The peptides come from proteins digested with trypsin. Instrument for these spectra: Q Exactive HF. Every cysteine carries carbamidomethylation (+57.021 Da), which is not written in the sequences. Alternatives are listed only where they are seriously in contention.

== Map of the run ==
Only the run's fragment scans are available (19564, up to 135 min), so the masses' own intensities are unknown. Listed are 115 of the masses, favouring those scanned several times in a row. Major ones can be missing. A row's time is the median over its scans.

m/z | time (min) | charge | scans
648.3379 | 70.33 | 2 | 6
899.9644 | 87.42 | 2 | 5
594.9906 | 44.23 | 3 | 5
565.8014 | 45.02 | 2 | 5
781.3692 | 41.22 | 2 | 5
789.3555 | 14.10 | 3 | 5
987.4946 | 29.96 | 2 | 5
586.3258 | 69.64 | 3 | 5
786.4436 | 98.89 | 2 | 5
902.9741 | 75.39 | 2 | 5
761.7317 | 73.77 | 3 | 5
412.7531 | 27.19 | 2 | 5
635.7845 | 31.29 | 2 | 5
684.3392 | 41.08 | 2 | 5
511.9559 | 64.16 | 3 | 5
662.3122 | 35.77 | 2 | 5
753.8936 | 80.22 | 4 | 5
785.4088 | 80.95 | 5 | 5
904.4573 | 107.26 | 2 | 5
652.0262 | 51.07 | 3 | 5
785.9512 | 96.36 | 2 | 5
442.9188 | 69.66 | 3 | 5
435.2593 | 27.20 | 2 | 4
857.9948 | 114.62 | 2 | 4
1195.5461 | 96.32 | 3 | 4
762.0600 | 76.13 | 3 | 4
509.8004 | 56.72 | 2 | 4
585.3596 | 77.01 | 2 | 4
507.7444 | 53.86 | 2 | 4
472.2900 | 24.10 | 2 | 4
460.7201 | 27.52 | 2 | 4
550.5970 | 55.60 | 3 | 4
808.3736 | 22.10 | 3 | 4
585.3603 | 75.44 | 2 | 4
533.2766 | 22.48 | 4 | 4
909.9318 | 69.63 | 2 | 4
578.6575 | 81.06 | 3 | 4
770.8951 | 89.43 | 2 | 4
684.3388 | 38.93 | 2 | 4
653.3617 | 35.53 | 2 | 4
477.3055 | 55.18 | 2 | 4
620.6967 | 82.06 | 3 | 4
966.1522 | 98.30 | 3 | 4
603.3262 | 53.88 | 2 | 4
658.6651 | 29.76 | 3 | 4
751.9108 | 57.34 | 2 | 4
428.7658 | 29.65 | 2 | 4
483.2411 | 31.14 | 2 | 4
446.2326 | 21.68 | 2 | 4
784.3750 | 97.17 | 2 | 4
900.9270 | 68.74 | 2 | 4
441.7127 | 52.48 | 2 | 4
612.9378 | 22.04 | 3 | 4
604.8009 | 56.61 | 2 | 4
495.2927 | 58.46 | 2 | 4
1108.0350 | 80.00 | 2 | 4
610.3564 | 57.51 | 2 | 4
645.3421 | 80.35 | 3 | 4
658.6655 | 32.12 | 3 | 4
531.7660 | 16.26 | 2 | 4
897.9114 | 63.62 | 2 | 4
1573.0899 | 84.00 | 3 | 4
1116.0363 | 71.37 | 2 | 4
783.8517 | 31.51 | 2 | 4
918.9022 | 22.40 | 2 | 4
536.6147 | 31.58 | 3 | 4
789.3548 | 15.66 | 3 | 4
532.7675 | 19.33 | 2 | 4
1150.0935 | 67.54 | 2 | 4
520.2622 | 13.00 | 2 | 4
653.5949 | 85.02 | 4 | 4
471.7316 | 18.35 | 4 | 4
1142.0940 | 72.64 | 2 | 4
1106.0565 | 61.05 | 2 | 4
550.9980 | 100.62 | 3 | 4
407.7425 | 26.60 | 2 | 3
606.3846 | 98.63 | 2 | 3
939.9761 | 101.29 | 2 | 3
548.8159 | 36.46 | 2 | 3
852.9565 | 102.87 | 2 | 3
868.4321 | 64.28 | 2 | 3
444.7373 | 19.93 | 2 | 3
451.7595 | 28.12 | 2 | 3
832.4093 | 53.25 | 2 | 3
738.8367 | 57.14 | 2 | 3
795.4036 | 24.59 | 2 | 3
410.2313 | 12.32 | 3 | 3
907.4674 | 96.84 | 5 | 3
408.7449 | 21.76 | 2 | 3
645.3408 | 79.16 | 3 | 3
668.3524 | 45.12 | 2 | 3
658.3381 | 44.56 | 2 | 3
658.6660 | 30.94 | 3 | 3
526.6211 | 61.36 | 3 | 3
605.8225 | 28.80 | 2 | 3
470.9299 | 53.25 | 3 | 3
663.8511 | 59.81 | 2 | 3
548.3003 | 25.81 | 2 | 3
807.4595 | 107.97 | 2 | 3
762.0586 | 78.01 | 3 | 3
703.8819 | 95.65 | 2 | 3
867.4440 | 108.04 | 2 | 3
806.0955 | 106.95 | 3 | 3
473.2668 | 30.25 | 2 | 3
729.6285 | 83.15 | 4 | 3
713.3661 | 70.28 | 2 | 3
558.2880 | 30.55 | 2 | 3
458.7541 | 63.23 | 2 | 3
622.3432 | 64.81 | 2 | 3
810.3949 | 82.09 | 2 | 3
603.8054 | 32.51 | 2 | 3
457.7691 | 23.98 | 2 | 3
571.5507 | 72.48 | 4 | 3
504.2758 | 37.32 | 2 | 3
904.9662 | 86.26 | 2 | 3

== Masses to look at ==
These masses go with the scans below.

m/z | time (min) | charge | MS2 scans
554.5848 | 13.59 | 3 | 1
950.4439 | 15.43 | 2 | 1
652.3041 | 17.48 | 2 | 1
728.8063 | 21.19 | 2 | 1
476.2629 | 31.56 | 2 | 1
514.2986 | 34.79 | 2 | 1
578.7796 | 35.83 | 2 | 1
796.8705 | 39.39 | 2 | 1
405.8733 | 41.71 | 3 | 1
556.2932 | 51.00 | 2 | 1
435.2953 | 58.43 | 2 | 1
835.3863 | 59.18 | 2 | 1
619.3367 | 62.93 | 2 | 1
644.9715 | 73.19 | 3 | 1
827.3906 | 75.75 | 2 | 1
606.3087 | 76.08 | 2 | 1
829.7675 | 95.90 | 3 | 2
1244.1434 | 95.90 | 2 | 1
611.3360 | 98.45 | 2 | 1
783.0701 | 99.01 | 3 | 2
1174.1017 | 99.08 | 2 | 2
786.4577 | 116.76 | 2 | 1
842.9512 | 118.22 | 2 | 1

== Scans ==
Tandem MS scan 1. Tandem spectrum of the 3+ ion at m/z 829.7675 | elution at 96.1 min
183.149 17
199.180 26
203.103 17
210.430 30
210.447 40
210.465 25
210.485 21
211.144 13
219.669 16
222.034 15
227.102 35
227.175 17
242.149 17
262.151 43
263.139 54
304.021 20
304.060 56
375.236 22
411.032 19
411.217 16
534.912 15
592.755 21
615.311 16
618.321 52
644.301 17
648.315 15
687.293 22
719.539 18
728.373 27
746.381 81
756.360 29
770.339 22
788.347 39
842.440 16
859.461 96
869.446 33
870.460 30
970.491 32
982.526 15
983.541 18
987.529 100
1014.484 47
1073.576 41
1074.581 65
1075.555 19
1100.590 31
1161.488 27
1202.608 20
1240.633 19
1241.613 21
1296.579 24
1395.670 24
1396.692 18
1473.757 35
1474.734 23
Suggested sequence: LLPLEAM[Oxidation]ETPEFLQLQNEISR [99%]
Peak labels:
  199.180 a2
  227.175 b2
  262.151 y2
  375.236 y3
  615.311 int(PEFLQ)
  618.321 y5
  728.373 y6-H2O
  746.381 y6
  842.440 y7-NH3
  859.461 y7
  970.491 y8-NH3
  987.529 y8
  1100.590 y9
  1240.633 b11
  1473.757 y12

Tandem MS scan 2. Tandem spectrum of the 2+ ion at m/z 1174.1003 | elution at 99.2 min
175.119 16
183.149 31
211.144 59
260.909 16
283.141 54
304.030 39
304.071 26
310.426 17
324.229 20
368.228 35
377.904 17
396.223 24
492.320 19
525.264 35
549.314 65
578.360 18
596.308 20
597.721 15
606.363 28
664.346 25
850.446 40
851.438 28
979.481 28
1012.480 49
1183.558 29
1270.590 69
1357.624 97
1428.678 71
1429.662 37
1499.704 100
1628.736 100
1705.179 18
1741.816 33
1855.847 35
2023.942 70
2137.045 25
Suggested sequence: LPLPANIEAASSGFESVDQVFR [99%]
Peak labels:
  175.119 y1
  183.149 a2
  211.144 b2
  283.141 int(PAN)
  324.229 b3
  396.223 int(LPAN)
  492.320 b5
  525.264 int(PANIE)
  549.314 y4
  578.360 a6
  606.363 b6
  664.346 y5
  850.446 y7
  979.481 y8
  1012.480 y19++
  1183.558 y10
  1270.590 y11
  1357.624 y12
  1428.678 y13
  1499.704 y14
  1628.736 y15
  1741.816 y16
  1855.847 y17
  2023.942 y19
  2137.045 y20

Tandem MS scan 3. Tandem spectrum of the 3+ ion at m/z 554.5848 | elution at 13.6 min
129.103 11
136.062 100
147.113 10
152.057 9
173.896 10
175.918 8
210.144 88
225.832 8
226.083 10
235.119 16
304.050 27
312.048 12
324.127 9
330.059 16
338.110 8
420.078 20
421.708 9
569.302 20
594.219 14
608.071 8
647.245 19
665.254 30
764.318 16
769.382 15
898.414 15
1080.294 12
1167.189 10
Suggested sequence: HPDEDAVEAEGHEVK [99%]
Peak labels:
  129.103 y1-H2O
  147.113 y1
  235.119 b2
  324.127 b6-H2O++
  569.302 y5
  594.219 b5
  647.245 b6-H2O
  665.254 b6
  764.318 b7
  769.382 y7
  898.414 y8

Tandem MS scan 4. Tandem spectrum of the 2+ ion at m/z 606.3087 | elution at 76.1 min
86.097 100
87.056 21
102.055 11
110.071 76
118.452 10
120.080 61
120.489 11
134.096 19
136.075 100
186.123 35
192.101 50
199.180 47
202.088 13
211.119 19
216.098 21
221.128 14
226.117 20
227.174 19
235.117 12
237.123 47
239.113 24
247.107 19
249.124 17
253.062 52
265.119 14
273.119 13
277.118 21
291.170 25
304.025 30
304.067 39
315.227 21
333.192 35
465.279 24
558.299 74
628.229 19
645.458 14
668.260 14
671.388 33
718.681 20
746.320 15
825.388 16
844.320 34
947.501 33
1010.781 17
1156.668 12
Suggested sequence: YTFELPQWK [99%]
Peak labels:
  86.097 immonium L/I
  102.055 immonium E
  120.080 immonium F
  136.075 immonium Y
  237.123 a2
  247.107 b2-H2O
  265.119 b2
  333.192 y2
  558.299 y4
  671.388 y5
  947.501 y7

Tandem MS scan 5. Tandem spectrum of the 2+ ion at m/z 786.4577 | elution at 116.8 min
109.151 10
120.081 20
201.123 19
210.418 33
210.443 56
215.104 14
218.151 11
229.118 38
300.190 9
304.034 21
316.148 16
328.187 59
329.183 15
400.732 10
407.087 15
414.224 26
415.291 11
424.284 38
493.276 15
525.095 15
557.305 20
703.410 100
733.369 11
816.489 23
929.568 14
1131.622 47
Suggested sequence: LDVLSDLLPLFQAK [99%]
Peak labels:
  120.081 immonium F
  201.123 a2
  215.104 int(DV)
  218.151 y2
  229.118 b2
  300.190 a3
  316.148 int(LSD)
  328.187 b3
  329.183 y3-NH3
  493.276 y4
  557.305 int(PLFQA)
  703.410 y6
  816.489 y7
  929.568 y8
  1131.622 y10

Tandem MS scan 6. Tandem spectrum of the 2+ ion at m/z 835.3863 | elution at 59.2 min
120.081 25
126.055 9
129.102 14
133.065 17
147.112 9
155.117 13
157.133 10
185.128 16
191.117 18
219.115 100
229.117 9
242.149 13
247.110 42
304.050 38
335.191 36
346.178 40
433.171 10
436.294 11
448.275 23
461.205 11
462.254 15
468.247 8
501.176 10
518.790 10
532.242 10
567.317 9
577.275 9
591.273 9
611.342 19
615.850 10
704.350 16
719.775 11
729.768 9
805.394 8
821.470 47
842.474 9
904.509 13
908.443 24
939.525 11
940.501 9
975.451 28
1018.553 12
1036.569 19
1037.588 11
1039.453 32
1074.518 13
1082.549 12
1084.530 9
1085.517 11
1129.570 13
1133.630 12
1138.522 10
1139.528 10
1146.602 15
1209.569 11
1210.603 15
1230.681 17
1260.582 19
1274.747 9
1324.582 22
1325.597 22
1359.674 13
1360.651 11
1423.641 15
Suggested sequence: M[Oxidation]VVDAVSM[Oxidation]LDDSLDK [99%]
Peak labels:
  129.102 y1-H2O
  147.112 y1
  219.115 a2
  247.110 b2
  346.178 b3
  461.205 b4
  462.254 y4
  468.247 b5-CH4SO
  532.242 b5
  577.275 y5
  805.394 y7
  1039.453 y9
  1138.522 y10
  1139.528 y10 iso1
  1209.569 y11
  1260.582 y12-CH4SO
  1324.582 y12
  1325.597 y12 iso1
  1423.641 y13

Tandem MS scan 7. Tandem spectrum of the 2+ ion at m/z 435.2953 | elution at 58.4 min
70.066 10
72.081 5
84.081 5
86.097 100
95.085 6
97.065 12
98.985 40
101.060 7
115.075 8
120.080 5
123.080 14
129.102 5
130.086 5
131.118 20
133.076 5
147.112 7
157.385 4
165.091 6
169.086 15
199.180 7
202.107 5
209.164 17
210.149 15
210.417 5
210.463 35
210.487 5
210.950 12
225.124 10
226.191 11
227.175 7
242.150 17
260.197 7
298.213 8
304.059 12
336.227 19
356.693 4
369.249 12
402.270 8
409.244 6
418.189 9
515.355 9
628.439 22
Suggested sequence: LQLLAAIK [99%]
Peak labels:
  84.081 immonium K-NH3
  86.097 immonium L/I
  129.102 y1-H2O
  130.086 y1-NH3
  147.112 y1
  225.124 b2-NH3
  242.150 b2
  260.197 y2
  298.213 int(LLA)
  369.249 int(LLAA)
  402.270 y4
  515.355 y5
  628.439 y6

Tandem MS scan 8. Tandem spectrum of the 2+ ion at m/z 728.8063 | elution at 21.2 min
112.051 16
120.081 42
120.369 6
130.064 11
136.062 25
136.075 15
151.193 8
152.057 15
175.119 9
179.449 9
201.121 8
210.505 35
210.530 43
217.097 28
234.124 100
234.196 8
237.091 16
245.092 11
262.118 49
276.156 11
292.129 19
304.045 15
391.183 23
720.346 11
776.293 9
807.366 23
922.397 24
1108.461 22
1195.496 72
Suggested sequence: NFSGEDSSEIDEK [99%]
Peak labels:
  120.081 immonium F
  234.124 a2
  245.092 b2-NH3
  262.118 b2
  276.156 y2
  292.129 int(FSG)
  391.183 y3
  720.346 y6
  807.366 y7
  922.397 y8
  1108.461 y10
  1195.496 y11

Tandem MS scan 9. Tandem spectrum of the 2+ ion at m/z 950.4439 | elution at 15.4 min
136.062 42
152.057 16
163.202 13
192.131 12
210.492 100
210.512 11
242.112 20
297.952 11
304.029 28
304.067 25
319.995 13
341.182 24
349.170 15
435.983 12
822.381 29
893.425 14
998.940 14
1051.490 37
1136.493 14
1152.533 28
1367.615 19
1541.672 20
Suggested sequence: ASTVSSSQTGTAGSESISDK [90%]
Peak labels:
  242.112 b3-H2O
  341.182 b4-H2O
  349.170 y3
  822.381 y8
  893.425 y9
  1051.490 y11
  1152.533 y12
  1367.615 y14
  1541.672 y16

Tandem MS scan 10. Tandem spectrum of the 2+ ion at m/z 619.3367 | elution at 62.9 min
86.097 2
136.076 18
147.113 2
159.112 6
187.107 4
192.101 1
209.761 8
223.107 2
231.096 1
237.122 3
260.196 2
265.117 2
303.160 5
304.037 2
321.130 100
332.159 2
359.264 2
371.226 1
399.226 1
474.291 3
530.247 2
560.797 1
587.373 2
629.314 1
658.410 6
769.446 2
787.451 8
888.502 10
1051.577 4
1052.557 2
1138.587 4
Suggested sequence: VSYTEAIDVLK [99%]
Peak labels:
  86.097 immonium L/I
  136.076 immonium Y
  147.113 y1
  159.112 a2
  187.107 b2
  260.196 y2
  332.159 b3-H2O
  359.264 y3
  474.291 y4
  560.797 y10-H2O++
  587.373 y5
  658.410 y6
  769.446 y7-H2O
  787.451 y7
  888.502 y8
  1138.587 y10

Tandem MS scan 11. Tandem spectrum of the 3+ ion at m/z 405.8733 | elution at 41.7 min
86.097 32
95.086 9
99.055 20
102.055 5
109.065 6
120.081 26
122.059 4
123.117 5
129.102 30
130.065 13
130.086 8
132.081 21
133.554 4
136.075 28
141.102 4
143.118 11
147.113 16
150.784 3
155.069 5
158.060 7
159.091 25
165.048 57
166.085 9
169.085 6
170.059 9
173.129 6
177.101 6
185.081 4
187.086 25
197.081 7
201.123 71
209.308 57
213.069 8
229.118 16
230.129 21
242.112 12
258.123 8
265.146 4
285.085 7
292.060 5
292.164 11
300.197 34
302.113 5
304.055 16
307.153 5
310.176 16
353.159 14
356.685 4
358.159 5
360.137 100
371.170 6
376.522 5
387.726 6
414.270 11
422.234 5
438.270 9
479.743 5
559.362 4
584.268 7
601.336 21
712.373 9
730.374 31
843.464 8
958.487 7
Suggested sequence: AWDLEYKYK [99%]
Peak labels:
  86.097 immonium L/I
  102.055 immonium E
  129.102 y1-H2O
  130.086 y1-NH3
  136.075 immonium Y
  147.113 y1
  159.091 immonium W
  230.129 a2
  258.123 b2
  292.164 y2-H2O
  310.176 y2
  356.685 y5-H2O++
  358.159 int(DLE)
  422.234 y6++
  438.270 y3
  479.743 y7++
  584.268 int(EYKY)
  601.336 y4
  712.373 y5-H2O
  730.374 y5
  843.464 y6
  958.487 y7

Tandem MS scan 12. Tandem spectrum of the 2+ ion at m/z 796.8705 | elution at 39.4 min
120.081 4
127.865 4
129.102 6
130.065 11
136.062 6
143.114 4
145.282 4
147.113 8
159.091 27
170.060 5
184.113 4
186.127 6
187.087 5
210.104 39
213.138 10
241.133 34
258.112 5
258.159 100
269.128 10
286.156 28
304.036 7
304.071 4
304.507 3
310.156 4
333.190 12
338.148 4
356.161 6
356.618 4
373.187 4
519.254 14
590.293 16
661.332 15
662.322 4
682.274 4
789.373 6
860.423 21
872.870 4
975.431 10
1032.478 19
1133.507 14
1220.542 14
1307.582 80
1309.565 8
Suggested sequence: WVSSTGDAQAAGEWK [99%]
Peak labels:
  129.102 y1-H2O
  147.113 y1
  159.091 immonium W
  258.159 a2
  286.156 b2
  333.190 y2
  373.187 b3
  519.254 y4
  590.293 y5
  661.332 y6
  789.373 y7
  860.423 y8
  1032.478 y10
  1133.507 y11
  1220.542 y12
  1307.582 y13

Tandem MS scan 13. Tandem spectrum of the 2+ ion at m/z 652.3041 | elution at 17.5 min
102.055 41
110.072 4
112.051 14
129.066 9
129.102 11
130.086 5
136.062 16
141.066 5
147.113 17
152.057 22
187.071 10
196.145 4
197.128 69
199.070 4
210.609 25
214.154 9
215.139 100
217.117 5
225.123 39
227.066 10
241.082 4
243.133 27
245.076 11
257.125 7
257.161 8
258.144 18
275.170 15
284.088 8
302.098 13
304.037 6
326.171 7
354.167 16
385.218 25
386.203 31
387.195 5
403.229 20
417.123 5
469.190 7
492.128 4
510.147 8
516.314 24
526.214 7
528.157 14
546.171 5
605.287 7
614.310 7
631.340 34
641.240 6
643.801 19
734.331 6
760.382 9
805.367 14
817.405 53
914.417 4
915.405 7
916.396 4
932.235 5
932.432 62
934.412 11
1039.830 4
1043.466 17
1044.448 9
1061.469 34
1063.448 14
Suggested sequence: ELEDGEDIQQK [99%]
Peak labels:
  102.055 a1
  129.102 y1-H2O
  130.086 y1-NH3
  147.113 y1
  187.071 int(GE)
  215.139 a2
  225.123 b2-H2O
  227.066 int(ED-H2O)
  243.133 b2
  245.076 int(ED)
  257.125 int(QQ)
  257.161 y2-H2O
  258.144 y2-NH3
  275.170 y2
  284.088 int(EDG-H2O)
  302.098 int(EDG)
  354.167 b3-H2O
  385.218 y3-H2O
  386.203 y3-NH3
  403.229 y3
  417.123 int(DGED)
  469.190 b4-H2O
  516.314 y4
  526.214 b5-H2O
  614.310 y5-NH3
  631.340 y5
  760.382 y6
  817.405 y7
  914.417 y8-H2O
  915.405 y8-NH3
  932.432 y8
  1043.466 y9-H2O
  1044.448 y9-NH3
  1061.469 y9

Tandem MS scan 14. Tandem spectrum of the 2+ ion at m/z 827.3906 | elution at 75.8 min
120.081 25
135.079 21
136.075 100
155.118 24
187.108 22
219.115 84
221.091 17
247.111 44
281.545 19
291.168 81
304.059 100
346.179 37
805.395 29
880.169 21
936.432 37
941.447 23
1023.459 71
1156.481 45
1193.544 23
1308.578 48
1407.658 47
Compared with scan 6, this peptide measures about 15.99 Da lighter. The peaks in common include scan 6's b2, b3 and y7. Shifted by that mass: that scan's y9 to 1023.459, y12 to 1308.578, y13 to 1407.658.
Suggested sequence: M[Oxidation]VVDAVSMLDDSLDK [90%]
Peak labels:
  187.108 int(VS)
  219.115 a2
  247.111 b2
  346.179 b3
  805.395 y7
  936.432 y8
  1023.459 y9
  1308.578 y12
  1407.658 y13

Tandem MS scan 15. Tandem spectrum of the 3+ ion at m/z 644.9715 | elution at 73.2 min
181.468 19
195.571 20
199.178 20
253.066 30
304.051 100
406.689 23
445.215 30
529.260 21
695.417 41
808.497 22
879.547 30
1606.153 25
Suggested sequence: DGM[Oxidation]LDDDEFALANHLIK [60%]; alternatively something else [40%]
Peak labels:
  695.417 y6
  808.497 y7
  879.547 y8

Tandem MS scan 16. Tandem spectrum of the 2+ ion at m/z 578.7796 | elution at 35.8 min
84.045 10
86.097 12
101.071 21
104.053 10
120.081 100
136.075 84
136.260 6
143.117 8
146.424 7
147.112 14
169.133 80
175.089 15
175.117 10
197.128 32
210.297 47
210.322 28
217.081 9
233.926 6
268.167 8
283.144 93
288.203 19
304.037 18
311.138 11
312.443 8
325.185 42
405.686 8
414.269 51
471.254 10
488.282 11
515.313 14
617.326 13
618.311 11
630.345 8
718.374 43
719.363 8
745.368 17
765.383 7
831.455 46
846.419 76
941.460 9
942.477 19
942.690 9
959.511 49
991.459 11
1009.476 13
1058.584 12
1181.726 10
Suggested sequence: FYTDDTPGLK [90%]; alternatively FYTEDSPGLK [10%]
The fragments do not clearly separate these candidates.
Peak labels, taking the likeliest candidate:
  86.097 immonium L/I
  120.081 immonium F
  136.075 immonium Y
  147.112 y1
  217.081 int(TD)
  268.167 int(PGL)
  283.144 a2
  311.138 b2
  414.269 y4
  515.313 y5
  630.345 y6
  745.368 y7
  846.419 y8
  991.459 y9-H2O
  1009.476 y9

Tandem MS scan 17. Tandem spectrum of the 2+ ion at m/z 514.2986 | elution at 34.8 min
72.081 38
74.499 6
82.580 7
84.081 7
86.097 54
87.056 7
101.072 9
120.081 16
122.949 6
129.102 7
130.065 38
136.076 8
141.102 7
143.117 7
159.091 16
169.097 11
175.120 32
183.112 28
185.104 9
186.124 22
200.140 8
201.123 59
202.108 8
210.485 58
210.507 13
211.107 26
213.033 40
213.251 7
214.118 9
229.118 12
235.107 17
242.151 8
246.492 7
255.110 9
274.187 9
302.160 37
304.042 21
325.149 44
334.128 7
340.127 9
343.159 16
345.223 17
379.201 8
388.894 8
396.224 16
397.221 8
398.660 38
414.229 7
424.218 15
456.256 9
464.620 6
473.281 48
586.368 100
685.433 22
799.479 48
Suggested sequence: EVNVIQAVR [99%]
Peak labels:
  72.081 immonium V
  86.097 immonium L/I
  87.056 immonium N
  101.072 immonium Q
  175.120 y1
  186.124 int(VN-CO)
  201.123 a2
  211.107 b2-H2O
  214.118 int(VN)
  229.118 b2
  242.151 int(IQ)
  274.187 y2
  325.149 b3-H2O
  343.159 b3
  345.223 y3
  424.218 b4-H2O
  456.256 y4-NH3
  473.281 y4
  586.368 y5
  685.433 y6
  799.479 y7

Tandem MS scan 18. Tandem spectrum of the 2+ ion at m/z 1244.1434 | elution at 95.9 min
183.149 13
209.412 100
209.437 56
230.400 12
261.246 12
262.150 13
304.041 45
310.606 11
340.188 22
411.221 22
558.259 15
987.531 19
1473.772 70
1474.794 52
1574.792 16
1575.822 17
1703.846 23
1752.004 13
Same neutral mass as scan 1, at another charge and at about the same time. Shared peaks include scan 1's y2, y8 and y12.
Suggested sequence: LLPLEAM[Oxidation]ETPEFLQLQNEISR [90%]
Peak labels:
  262.150 y2
  340.188 int(PLE)
  411.221 int(PLEA)
  558.259 int(PLEAM[Oxidation])
  987.531 y8
  1473.772 y12
  1574.792 y13
  1703.846 y14

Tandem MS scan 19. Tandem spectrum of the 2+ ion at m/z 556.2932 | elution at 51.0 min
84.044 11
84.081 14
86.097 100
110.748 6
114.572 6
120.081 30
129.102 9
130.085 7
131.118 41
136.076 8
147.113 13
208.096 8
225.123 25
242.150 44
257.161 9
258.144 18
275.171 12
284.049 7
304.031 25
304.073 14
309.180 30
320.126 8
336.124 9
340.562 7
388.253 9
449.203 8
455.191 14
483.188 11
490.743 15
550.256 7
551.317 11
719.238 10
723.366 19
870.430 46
Suggested sequence: LQFGDYIQK [99%]
Peak labels:
  84.044 immonium Q-NH3
  84.081 immonium K-NH3
  86.097 immonium L/I
  120.081 immonium F
  129.102 y1-H2O
  130.085 y1-NH3
  136.076 immonium Y
  147.113 y1
  225.123 b2-NH3
  242.150 b2
  257.161 y2-H2O
  258.144 y2-NH3
  275.171 y2
  320.126 int(FGD)
  388.253 y3
  449.203 int(GDYI)
  483.188 int(FGDY)
  490.743 y8-H2O++
  551.317 y4
  723.366 y6
  870.430 y7

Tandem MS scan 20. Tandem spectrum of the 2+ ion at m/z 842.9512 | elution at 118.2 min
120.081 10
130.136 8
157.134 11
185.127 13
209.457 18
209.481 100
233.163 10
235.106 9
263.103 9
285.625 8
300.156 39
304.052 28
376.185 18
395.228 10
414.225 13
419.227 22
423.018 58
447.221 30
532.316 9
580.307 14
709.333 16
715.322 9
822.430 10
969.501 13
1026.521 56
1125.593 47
Suggested sequence: ALDFIVGFLENATFK [99%]
Peak labels:
  120.081 immonium F
  157.134 a2
  185.127 b2
  235.106 int(DF-CO)
  263.103 int(DF)
  300.156 b3
  376.185 int(LDF)
  395.228 y3
  419.227 a4
  447.221 b4
  580.307 y5
  822.430 y7
  969.501 y8
  1026.521 y9
  1125.593 y10

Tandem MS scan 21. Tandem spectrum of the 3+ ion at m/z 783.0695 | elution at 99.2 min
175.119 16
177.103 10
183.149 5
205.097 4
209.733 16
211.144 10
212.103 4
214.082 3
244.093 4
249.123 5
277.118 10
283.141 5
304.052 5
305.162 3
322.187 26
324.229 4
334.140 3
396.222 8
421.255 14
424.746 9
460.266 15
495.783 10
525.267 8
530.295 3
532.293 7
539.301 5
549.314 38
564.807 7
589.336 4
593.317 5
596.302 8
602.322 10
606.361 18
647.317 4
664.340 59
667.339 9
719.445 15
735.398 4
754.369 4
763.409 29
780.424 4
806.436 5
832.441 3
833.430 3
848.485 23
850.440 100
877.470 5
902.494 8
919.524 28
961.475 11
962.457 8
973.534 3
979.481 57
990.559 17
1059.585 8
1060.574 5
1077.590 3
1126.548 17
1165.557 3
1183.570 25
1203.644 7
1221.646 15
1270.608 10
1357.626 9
The same neutral mass as scan 2, at another charge and at about the same time. The peaks in common include scan 2's y1, y4, y5, y7, y8, y10, y11 and y12.
Suggested sequence: LPLPANIEAASSGFESVDQVFR [98%]
Peak labels:
  175.119 y1
  177.103 int(GF-CO)
  183.149 a2
  205.097 int(GF)
  211.144 b2
  244.093 int(DQ)
  249.123 int(FE-CO)
  277.118 int(FE)
  283.141 int(PAN)
  305.162 y2-NH3
  322.187 y2
  324.229 b3
  334.140 int(GFE)
  396.222 int(LPAN)
  421.255 y3
  525.267 int(PANIE)
  549.314 y4
  589.336 b6-NH3
  596.302 int(PANIEA)
  606.361 b6
  647.317 y5-NH3
  664.340 y5
  719.445 b7
  763.409 y6
  848.485 b8
  850.440 y7
  902.494 b9-NH3
  919.524 b9
  961.475 y8-H2O
  962.457 y8-NH3
  973.534 b10-NH3
  979.481 y8
  990.559 b10
  1059.585 b11-H2O
  1060.574 b11-NH3
  1077.590 b11
  1126.548 y9
  1165.557 y10-H2O
  1183.570 y10
  1203.644 b13-H2O
  1221.646 b13
  1270.608 y11
  1357.626 y12

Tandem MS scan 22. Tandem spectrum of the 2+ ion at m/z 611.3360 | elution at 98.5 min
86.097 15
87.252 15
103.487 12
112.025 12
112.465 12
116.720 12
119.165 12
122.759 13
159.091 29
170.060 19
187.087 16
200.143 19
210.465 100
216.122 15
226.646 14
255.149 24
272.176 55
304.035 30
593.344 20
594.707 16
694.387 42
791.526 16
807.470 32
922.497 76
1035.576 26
Suggested sequence: WLDITGFLTR [99%]
Peak labels:
  86.097 immonium L/I
  159.091 immonium W
  272.176 a2
  593.344 y5
  694.387 y6
  807.470 y7
  922.497 y8
  1035.576 y9

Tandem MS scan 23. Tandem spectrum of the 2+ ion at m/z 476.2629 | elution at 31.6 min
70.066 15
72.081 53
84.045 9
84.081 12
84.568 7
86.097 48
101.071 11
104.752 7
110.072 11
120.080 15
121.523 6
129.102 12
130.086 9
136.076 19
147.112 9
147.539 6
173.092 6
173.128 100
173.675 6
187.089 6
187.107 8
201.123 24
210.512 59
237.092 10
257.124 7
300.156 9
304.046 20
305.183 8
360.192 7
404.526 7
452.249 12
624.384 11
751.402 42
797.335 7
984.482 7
Suggested sequence: SLVEAFASK [55%]; alternatively something else [45%]
Peak labels:
  72.081 immonium V
  84.045 immonium E-H2O
  84.081 immonium K-NH3
  86.097 immonium L/I
  120.080 immonium F
  129.102 y1-H2O
  130.086 y1-NH3
  147.112 y1
  173.128 a2
  201.123 b2
  300.156 int(VEA)
  305.183 y3
  452.249 y4
  751.402 y7

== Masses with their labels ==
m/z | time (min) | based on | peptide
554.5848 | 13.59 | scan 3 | HPDEDAVEAEGHEVK
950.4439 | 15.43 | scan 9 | ASTVSSSQTGTAGSESISDK
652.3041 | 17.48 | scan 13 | ELEDGEDIQQK
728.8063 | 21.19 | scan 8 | NFSGEDSSEIDEK
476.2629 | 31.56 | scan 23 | SLVEAFASK (uncertain)
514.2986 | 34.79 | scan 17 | EVNVIQAVR
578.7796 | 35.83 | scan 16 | FYTDDTPGLK
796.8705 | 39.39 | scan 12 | WVSSTGDAQAAGEWK
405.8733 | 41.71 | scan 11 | AWDLEYKYK
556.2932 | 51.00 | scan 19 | LQFGDYIQK
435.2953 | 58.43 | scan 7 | LQLLAAIK
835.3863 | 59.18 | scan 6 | M[Oxidation]VVDAVSM[Oxidation]LDDSLDK
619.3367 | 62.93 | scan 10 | VSYTEAIDVLK
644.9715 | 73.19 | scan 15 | DGM[Oxidation]LDDDEFALANHLIK (uncertain)
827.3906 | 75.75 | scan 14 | M[Oxidation]VVDAVSMLDDSLDK
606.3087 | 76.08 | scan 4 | YTFELPQWK
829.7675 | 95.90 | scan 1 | LLPLEAM[Oxidation]ETPEFLQLQNEISR
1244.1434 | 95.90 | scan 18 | LLPLEAM[Oxidation]ETPEFLQLQNEISR
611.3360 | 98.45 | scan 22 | WLDITGFLTR
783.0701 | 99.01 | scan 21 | LPLPANIEAASSGFESVDQVFR
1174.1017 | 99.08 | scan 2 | LPLPANIEAASSGFESVDQVFR
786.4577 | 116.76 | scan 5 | LDVLSDLLPLFQAK
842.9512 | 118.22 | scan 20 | ALDFIVGFLENATFK